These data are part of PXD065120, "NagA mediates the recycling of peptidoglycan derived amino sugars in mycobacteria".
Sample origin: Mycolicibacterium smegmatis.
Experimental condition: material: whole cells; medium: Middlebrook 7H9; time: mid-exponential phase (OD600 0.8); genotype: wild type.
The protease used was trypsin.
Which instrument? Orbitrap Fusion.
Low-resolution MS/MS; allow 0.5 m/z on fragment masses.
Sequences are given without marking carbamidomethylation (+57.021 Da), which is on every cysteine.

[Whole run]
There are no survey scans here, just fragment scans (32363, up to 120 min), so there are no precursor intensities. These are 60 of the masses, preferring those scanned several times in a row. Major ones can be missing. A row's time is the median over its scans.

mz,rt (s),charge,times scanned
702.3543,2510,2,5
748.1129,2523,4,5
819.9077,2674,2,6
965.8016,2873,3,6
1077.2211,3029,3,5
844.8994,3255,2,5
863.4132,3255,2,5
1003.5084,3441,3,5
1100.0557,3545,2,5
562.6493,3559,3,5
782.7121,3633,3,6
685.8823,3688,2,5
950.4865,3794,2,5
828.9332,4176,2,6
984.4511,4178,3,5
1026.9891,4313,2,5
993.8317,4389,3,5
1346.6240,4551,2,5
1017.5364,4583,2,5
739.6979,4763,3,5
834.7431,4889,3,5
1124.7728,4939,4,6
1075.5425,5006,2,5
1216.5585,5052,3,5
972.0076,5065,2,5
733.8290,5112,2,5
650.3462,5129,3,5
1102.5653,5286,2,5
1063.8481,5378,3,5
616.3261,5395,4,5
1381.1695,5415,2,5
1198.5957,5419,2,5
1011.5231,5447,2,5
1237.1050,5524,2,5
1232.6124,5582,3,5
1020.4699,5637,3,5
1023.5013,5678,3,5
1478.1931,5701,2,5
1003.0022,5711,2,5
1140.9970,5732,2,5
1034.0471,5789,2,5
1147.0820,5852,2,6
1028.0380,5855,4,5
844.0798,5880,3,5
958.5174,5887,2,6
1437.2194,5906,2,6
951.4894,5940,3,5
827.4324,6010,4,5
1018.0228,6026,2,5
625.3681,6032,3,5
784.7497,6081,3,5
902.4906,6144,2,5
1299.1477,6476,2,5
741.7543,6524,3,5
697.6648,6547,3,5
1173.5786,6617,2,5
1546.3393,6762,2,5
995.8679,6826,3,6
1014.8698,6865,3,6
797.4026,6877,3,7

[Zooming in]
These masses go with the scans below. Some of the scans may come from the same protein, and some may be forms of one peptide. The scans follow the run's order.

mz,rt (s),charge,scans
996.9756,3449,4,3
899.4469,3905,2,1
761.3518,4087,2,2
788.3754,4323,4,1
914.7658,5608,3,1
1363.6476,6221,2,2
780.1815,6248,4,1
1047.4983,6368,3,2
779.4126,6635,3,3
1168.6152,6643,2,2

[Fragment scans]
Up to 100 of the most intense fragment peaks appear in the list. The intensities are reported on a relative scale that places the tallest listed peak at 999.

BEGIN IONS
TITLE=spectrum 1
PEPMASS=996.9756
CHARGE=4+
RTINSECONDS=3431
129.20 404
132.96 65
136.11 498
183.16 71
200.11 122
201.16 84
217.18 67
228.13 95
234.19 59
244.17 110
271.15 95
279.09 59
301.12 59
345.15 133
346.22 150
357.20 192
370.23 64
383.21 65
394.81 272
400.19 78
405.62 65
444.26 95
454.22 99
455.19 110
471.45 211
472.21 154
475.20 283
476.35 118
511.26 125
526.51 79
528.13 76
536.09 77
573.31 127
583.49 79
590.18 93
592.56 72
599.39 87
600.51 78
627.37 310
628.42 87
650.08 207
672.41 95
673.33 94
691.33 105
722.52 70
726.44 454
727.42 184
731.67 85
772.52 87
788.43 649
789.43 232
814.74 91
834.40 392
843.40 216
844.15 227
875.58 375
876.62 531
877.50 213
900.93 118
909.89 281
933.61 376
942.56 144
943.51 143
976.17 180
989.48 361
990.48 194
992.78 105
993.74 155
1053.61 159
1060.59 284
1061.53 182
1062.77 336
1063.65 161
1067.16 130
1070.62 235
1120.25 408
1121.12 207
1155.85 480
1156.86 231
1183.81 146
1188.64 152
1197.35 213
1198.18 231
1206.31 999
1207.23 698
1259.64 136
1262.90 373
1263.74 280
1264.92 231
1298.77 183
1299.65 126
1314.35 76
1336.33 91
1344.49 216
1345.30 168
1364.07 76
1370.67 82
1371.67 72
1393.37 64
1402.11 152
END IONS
Best hit: KVENGVVTDQIDYLTADEEDRHVVAQANSPTDENGR
Match confidence: 99%
From: DNA-directed RNA polymerase subunit beta (rpoB, P60281)
What each peak is:
136.11,immonium Y
228.13,b2
346.22,y3
357.20,b3
394.81,y7^2+
475.20,y4
476.35,y4 isotope
511.26,b5-17
536.09,b10^2+
573.31,y5-17
590.18,y5
592.56,b11^2+
599.39,a6
627.37,b6
628.42,b6 isotope
650.08,b12^2+
691.33,y6
726.44,b7
727.42,b7 isotope
731.67,b13^2+
788.43,y7
789.43,y7 isotope
875.58,y8
933.61,y17^2+ or b25^3+
942.56,b9
989.48,y9
990.48,y9 isotope
992.78,prec-18^4+
1060.59,y10 or b19^2+
1062.77,y19^2+
1070.62,b10
1120.25,y20^2+
1155.85,y21^2+
1183.81,b11
1188.64,y11
1206.31,y22^2+
1259.64,y12
1262.90,y23^2+
1298.77,b12
1299.65,b12 isotope
1314.35,b23^2+
1344.49,y24^2+
1364.07,b24^2+

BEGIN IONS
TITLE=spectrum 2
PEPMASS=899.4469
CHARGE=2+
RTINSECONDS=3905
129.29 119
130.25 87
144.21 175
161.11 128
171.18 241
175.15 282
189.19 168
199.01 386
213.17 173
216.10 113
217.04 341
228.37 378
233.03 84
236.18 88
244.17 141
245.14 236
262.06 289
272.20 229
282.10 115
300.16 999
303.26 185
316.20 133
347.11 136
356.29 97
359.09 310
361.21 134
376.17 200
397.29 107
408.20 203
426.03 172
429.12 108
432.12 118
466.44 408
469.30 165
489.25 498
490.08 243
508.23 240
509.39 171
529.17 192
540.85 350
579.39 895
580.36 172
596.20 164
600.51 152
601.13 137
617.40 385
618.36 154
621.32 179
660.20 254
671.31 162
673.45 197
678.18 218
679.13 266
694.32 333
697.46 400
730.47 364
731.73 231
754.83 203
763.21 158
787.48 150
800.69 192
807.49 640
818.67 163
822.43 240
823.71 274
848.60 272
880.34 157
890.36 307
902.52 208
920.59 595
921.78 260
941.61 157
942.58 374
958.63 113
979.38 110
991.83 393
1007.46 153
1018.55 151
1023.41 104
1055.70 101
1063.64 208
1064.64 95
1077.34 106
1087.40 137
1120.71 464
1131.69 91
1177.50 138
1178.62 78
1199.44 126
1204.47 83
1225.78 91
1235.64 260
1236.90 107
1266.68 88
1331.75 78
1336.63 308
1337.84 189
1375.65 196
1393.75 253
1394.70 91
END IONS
Best hit: DTTSGTDEALLDIYRK
Match confidence: 99%
From: DNA-directed RNA polymerase subunit beta (rpoB, P60281)
What each peak is:
189.19,a2
199.01,b2-18
217.04,b2
300.16,b3-18
303.26,y2
466.44,y3
579.39,y4
580.36,y4 isotope
660.20,b7-18
678.18,b7
694.32,y5
697.46,y12^2+
807.49,y6
890.36,prec-18^2+
920.59,y7
921.78,y7 isotope
991.83,y8
1120.71,y9
1235.64,y10
1336.63,y11
1393.75,y12
1394.70,y12 isotope

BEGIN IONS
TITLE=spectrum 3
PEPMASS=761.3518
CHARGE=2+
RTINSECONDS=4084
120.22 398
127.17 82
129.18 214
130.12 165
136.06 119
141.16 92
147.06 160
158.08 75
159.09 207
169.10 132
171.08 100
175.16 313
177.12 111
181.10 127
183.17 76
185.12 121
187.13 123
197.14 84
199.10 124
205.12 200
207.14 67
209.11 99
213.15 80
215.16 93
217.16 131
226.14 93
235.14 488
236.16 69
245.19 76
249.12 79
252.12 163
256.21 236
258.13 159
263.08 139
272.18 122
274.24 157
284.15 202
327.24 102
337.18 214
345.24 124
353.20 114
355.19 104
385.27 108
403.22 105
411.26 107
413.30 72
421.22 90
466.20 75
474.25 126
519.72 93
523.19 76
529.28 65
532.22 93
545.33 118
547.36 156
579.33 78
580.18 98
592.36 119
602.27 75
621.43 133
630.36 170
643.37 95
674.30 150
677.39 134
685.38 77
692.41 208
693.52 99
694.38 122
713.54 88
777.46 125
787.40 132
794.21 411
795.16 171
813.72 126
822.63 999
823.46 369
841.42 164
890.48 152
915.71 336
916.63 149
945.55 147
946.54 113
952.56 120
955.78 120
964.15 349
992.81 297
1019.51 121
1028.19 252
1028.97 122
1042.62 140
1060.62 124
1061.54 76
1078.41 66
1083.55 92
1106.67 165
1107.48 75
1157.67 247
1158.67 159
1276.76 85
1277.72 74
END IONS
Best hit: FGFSEIM[Oxidation]M[Oxidation]GTLEK
Match confidence: 90%
From: DNA-directed RNA polymerase subunit beta (rpoB, P60281)
What each peak is:
129.18,y1-18
147.06,y1
177.12,a2
187.13,b2-18
205.12,b2
258.13,y2-18
411.26,a4
421.22,b4-18 or y7^2+
529.28,y5-18
547.36,y5
694.38,y6
841.42,y7
1083.55,y9

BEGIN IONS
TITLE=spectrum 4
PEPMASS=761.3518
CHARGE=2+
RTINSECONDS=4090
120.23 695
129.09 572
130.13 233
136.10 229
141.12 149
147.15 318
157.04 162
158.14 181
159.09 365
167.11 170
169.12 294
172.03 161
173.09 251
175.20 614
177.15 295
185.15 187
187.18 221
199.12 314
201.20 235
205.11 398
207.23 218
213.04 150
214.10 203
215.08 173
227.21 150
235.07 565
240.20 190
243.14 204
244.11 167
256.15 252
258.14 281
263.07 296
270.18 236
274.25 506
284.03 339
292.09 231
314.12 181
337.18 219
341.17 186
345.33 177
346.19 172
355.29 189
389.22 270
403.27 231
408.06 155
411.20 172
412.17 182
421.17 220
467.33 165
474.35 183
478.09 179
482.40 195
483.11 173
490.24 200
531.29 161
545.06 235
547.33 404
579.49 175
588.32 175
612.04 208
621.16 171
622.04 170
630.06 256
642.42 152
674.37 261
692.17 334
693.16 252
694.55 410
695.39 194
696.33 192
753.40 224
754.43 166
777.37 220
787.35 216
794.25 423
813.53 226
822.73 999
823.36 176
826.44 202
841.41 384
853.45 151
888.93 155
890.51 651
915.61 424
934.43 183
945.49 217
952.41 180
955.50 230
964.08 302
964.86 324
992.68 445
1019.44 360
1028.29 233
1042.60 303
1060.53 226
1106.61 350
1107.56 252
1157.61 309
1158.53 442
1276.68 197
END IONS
The same precursor as scan 3 and at about the same time. Recurring here: that scan's b2, y1, y5, y6 and y7.
Best hit: FGFSEIM[Oxidation]M[Oxidation]GTLEK
Match confidence: 90%
From: DNA-directed RNA polymerase subunit beta (rpoB, P60281)
What each peak is:
129.09,y1-18
147.15,y1
177.15,a2
187.18,b2-18
205.11,b2
258.14,y2-18
389.22,y3
411.20,a4
421.17,b4-18
490.24,y4
547.33,y5
694.55,y6
695.39,y6 isotope
823.36,y7-18
841.41,y7

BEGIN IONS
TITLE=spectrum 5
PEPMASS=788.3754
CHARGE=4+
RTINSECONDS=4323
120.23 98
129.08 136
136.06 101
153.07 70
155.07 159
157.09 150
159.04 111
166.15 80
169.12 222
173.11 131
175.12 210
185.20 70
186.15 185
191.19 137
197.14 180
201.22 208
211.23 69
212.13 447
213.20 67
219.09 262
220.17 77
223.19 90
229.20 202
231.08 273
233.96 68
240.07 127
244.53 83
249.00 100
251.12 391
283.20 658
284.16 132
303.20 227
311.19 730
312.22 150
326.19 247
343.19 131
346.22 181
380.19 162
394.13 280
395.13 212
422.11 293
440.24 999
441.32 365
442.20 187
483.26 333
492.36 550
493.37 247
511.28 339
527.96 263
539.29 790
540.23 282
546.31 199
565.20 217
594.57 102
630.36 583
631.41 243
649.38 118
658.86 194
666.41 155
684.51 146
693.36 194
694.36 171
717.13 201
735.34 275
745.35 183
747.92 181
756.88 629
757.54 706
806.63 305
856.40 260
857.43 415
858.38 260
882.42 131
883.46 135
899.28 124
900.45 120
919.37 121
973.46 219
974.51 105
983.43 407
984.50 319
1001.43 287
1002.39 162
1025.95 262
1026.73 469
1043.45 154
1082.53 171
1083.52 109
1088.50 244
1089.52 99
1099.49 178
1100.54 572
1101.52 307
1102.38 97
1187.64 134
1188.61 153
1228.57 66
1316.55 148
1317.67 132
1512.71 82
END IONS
Best hit: LHEGQTSM[Oxidation]TVPGGVEVPVEVDDIDHFGNR
Match confidence: 99%
From: DNA-directed RNA polymerase subunit beta (rpoB, P60281)
What each peak is:
120.23,immonium F
157.09,y1-18
175.12,y1
219.09,b4^2+
223.19,a2
251.12,b2
283.20,b5^2+
346.22,y3
380.19,b3
565.20,b5
594.57,y10^2+
630.36,y5
631.41,y5 isotope
649.38,b6-17
658.86,y11^2+
666.41,b6
684.51,y19^3+
735.34,b7-18
745.35,y6
756.88,y13^2+
806.63,y14^2+
882.42,b8-18
883.46,b8-17
973.46,y8
974.51,y8 isotope
983.43,b9-18
984.50,b9-18 isotope
1001.43,b9
1002.39,b9 isotope
1025.95,y19^2+
1082.53,b10-18
1088.50,y9
1100.54,b10
1101.52,b10 isotope
1187.64,y10
1316.55,y11
1317.67,y11 isotope
1512.71,y13

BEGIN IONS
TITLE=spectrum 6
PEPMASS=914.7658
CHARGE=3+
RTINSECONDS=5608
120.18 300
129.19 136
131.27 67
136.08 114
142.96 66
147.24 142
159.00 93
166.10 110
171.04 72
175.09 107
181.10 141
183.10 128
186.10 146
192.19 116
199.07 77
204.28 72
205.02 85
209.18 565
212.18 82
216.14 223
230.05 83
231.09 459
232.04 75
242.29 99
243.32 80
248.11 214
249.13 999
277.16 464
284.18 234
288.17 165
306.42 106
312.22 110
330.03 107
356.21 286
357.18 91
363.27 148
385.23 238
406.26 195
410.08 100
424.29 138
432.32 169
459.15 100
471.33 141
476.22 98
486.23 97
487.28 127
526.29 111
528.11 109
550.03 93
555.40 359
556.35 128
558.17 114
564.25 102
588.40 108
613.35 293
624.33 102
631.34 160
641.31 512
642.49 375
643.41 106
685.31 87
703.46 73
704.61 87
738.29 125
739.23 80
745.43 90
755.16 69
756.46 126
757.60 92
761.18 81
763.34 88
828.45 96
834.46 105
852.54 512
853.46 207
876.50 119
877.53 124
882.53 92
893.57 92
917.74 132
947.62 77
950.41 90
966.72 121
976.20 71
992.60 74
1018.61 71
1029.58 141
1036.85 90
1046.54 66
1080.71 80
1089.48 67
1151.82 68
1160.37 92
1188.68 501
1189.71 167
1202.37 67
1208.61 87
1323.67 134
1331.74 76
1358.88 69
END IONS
Best hit: EFFGTSQLSQFM[Oxidation]DQNNPLSGLTHK
Match confidence: 99%
From: DNA-directed RNA polymerase subunit beta (rpoB, P60281)
What each peak is:
120.18,immonium F
147.24,y1
249.13,a2
277.16,b2
284.18,y2
385.23,y3
406.26,b3-18
424.29,b3
555.40,y5
556.35,y5 isotope
564.25,b5-18
641.31,a6
852.54,y8
853.46,y8 isotope
966.72,y9
1080.71,y10
1160.37,y21^2+
1208.61,y11
1323.67,y12

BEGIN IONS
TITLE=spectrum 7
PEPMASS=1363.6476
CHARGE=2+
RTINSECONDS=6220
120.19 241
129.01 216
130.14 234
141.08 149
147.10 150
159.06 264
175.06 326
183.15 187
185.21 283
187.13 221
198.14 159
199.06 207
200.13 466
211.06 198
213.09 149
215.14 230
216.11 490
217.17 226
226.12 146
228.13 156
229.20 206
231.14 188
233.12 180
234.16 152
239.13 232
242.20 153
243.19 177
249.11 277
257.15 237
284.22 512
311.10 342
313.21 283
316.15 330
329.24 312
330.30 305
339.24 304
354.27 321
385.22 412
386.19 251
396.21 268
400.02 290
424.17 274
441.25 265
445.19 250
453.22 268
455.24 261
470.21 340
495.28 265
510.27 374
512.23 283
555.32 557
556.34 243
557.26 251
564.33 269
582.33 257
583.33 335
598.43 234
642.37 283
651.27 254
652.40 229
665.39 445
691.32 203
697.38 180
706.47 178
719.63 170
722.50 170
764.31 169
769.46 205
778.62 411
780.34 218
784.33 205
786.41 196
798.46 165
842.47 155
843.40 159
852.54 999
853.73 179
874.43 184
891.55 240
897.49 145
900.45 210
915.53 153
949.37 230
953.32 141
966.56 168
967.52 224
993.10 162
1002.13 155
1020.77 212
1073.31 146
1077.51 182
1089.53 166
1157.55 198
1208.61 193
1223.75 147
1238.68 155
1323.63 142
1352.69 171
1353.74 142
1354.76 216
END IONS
Against scan 6, the neutral mass is about 15.99 Da lighter. Shared peaks include that scan's y1, y2, y3, y5, y8, y9, y11 and y12.
Best hit: EFFGTSQLSQFMDQNNPLSGLTHK
Match confidence: 90%
From: DNA-directed RNA polymerase subunit beta (rpoB, P60281)
What each peak is:
120.19,immonium F
147.10,y1
249.11,a2
284.22,y2
385.22,y3
396.21,a3
424.17,b3
453.22,a4
555.32,y5
556.34,y5 isotope
564.33,b5-18
582.33,b5
642.37,y6
651.27,b6-18
780.34,b7-17
852.54,y8
853.73,y8 isotope
966.56,y9
1208.61,y11
1323.63,y12
1354.76,prec-18^2+

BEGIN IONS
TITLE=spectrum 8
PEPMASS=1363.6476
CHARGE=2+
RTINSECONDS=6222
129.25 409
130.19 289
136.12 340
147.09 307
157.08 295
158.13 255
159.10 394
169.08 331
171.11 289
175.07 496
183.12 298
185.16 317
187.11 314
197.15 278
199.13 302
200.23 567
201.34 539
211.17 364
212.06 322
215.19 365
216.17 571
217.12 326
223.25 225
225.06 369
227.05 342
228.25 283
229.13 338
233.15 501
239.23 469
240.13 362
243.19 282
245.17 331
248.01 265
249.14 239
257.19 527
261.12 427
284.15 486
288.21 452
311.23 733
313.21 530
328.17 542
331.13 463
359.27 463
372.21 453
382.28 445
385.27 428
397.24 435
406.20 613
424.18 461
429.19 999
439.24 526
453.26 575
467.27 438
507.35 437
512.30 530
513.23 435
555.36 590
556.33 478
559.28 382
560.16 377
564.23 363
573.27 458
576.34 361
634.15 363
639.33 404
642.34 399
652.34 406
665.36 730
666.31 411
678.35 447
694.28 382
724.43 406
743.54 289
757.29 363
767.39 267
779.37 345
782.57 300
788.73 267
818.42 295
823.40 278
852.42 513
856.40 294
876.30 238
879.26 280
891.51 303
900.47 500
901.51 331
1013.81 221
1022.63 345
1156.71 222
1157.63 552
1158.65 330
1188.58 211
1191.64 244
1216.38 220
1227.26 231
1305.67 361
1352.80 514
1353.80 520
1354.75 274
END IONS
The same precursor as scan 7 and at about the same time. Shared peaks include that scan's b3, y1, y2, y3, y5, y6 and y8.
Best hit: EFFGTSQLSQFMDQNNPLSGLTHK
Match confidence: 90%
From: DNA-directed RNA polymerase subunit beta (rpoB, P60281)
What each peak is:
147.09,y1
284.15,y2
385.27,y3
406.20,b3-18
424.18,b3
555.36,y5
564.23,b5-18
642.34,y6
779.37,b7-18
852.42,y8
856.40,y15-18^2+
1191.64,y11-17

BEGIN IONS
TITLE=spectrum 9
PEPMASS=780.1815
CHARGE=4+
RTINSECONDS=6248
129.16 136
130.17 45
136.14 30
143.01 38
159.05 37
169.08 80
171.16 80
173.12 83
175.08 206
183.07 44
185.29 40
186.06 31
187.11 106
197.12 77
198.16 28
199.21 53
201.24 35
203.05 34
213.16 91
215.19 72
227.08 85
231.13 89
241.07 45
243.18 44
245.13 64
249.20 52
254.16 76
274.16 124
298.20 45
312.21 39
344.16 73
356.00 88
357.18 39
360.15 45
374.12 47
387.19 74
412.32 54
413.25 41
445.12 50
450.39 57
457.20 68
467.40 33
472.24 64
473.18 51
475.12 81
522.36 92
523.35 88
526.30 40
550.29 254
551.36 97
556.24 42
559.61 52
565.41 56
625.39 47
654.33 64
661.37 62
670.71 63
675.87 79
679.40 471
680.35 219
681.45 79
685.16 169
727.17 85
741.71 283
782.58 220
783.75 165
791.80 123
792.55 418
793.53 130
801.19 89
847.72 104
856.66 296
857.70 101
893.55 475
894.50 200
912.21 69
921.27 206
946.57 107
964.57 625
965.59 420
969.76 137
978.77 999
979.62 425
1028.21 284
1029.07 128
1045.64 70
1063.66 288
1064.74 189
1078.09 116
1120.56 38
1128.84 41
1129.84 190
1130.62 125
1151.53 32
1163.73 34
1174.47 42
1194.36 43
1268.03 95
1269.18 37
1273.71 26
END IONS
Best hit: KLGLNAGKPITSSTLTEEDVVATIEYLVR
Match confidence: 99%
From: DNA-directed RNA polymerase subunit beta (rpoB, P60281)
What each peak is:
136.14,immonium Y
175.08,y1
274.16,y2
412.32,b4
526.30,b5
550.29,y4
551.36,y4 isotope
654.33,b7
661.37,y5-18
679.40,y5
680.35,y5 isotope
685.16,b14^2+
741.71,b15^2+
782.58,b8
792.55,y6
793.53,y6 isotope
847.72,b17-18^2+
856.66,b17^2+
893.55,y7
894.50,y7 isotope
921.27,b18^2+
946.57,y8-18
964.57,y8
965.59,y8 isotope
969.76,y17^2+ or b19-18^2+
978.77,b19^2+
1028.21,b20^2+
1045.64,y9-18
1063.66,y9
1064.74,y9 isotope

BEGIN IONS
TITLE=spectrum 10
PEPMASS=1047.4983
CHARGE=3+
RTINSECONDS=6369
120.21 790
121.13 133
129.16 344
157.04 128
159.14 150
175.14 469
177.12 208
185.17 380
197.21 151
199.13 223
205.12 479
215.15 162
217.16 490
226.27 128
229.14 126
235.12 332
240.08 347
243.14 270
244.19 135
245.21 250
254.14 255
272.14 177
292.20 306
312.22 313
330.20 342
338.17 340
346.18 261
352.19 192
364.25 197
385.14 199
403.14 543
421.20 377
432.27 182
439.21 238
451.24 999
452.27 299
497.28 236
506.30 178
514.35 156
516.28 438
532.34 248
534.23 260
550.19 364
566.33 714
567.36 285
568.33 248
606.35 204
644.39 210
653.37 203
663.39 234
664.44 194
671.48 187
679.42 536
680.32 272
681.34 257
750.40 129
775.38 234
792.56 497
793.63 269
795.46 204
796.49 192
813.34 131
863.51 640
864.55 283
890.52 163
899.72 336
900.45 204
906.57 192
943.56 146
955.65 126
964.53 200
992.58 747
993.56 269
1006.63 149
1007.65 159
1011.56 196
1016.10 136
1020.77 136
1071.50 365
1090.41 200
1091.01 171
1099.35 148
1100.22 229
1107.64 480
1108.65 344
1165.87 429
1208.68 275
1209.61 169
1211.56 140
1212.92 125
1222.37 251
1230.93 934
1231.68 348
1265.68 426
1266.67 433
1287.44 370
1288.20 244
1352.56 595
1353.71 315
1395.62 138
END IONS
Best hit: FGFSEIMMGTLEKDTTSGTDEALLDIYR
Match confidence: 99%
From: DNA-directed RNA polymerase subunit beta (rpoB, P60281)
What each peak is:
120.21,immonium F
175.14,y1
177.12,a2
205.12,b2
226.27,y3^2+
338.17,y2
352.19,b3
421.20,b4-18
432.27,y7^2+
439.21,b4
451.24,y3
452.27,y3 isotope
566.33,y4
567.36,y4 isotope
653.37,a6
663.39,b6-18
679.42,y5
680.32,y5 isotope
792.56,y6
793.63,y6 isotope
863.51,y7
864.55,y7 isotope
899.72,y16^2+
943.56,b8
992.58,y8
993.56,y8 isotope
1020.77,y18^2+
1071.50,y19^2+
1107.64,y9
1108.65,y9 isotope
1208.68,y10
1209.61,y10 isotope
1230.93,y22^2+
1231.68,b23^2+
1265.68,y11
1287.44,y23^2+
1352.56,y12
1353.71,y12 isotope

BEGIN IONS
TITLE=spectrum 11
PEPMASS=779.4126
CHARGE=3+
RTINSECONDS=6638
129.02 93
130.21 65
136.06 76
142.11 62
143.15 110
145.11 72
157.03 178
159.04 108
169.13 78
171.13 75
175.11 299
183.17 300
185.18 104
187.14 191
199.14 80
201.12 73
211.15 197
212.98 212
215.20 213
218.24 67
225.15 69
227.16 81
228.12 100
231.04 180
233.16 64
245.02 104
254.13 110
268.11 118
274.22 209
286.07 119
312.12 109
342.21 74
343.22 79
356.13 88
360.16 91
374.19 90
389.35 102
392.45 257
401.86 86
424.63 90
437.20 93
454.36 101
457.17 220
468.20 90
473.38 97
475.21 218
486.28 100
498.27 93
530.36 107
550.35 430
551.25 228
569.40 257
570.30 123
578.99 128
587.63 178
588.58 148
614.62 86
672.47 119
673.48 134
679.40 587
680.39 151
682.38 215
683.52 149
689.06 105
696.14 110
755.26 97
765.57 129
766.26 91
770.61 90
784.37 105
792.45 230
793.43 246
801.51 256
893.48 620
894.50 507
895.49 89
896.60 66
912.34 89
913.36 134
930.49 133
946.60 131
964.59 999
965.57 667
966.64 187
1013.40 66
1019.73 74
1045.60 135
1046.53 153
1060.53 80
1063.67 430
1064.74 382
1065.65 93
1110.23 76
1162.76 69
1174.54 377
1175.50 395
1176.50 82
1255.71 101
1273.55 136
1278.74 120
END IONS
Against scan 9, the neutral mass is about 781.48 Da lighter. Shared peaks include that scan's y1, y2, y4, y5, y6, y7, y8 and y9. Moved by the same mass, divided by the ion's charge: scan 9's b18^2+ to 530.36 (b10^2+ here).
Best hit: PITSSTLTEEDVVATIEYLVR
Match confidence: 99%
From: DNA-directed RNA polymerase subunit beta (rpoB, P60281)
What each peak is:
136.06,immonium Y
175.11,y1
183.17,a2
211.15,b2
274.22,y2
312.12,b3
486.28,b5
530.36,b10^2+
550.35,y4
679.40,y5
680.39,y5 isotope
682.38,b7-18
792.45,y6
801.51,b8
893.48,y7
930.49,b9
964.59,y8
965.57,y8 isotope
1045.60,y9-18
1063.67,y9
1162.76,y10
1174.54,b11
1273.55,b12

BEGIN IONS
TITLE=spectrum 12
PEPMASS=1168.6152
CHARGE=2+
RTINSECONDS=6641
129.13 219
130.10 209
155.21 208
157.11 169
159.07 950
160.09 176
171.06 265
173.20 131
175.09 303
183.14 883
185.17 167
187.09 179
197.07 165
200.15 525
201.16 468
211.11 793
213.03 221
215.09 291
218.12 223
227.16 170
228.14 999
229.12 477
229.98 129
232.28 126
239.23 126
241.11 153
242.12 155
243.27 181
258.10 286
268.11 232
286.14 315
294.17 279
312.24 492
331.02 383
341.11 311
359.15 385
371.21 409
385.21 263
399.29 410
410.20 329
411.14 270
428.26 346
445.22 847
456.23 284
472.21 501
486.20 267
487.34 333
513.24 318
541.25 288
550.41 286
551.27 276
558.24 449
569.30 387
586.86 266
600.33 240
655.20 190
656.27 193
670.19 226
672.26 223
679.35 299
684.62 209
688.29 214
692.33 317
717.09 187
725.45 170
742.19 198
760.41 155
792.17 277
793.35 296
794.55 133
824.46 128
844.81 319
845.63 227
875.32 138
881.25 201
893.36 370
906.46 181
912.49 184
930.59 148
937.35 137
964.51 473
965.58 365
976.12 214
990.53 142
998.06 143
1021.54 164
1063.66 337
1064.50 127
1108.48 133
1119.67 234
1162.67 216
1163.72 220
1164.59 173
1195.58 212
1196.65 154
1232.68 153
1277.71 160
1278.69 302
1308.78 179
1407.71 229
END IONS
The same neutral mass as scan 11, at another charge and at about the same time. The peaks in common include that scan's b5, b9, y1, y4, y5, y8, y9 and y10.
Best hit: PITSSTLTEEDVVATIEYLVR
Match confidence: 99%
From: DNA-directed RNA polymerase subunit beta (rpoB, P60281)
What each peak is:
157.11,y1-18
175.09,y1
183.14,a2
211.11,b2
294.17,b3-18
312.24,b3
371.21,a4
399.29,b4
486.20,b5
550.41,y4
569.30,b6-18
679.35,y5
912.49,b9-18
930.59,b9
964.51,y8
965.58,y8 isotope
1063.66,y9
1064.50,y9 isotope
1162.67,y10
1277.71,y11

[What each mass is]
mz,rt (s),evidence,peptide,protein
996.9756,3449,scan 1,KVENGVVTDQIDYLTADEEDRHVVAQANSPTDENGR,rpoB
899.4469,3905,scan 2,DTTSGTDEALLDIYRK,rpoB
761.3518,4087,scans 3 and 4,FGFSEIM[Oxidation]M[Oxidation]GTLEK,rpoB
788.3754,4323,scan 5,LHEGQTSM[Oxidation]TVPGGVEVPVEVDDIDHFGNR,rpoB
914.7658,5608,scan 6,EFFGTSQLSQFM[Oxidation]DQNNPLSGLTHK,rpoB
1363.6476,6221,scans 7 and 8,EFFGTSQLSQFMDQNNPLSGLTHK,rpoB
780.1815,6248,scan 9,KLGLNAGKPITSSTLTEEDVVATIEYLVR,rpoB
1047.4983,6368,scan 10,FGFSEIMMGTLEKDTTSGTDEALLDIYR,rpoB
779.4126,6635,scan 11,PITSSTLTEEDVVATIEYLVR,rpoB
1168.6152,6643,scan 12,PITSSTLTEEDVVATIEYLVR,rpoB

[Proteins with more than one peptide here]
- Scans 1, 2, 3, 4, 5, 6, 7, 8, 9, 10, 11 and 12: 8 peptides of DNA-directed RNA polymerase subunit beta (rpoB, P60281). These scans cover residues 243-271, 310-367, 420-443 and 509-544 of its 1169 residues.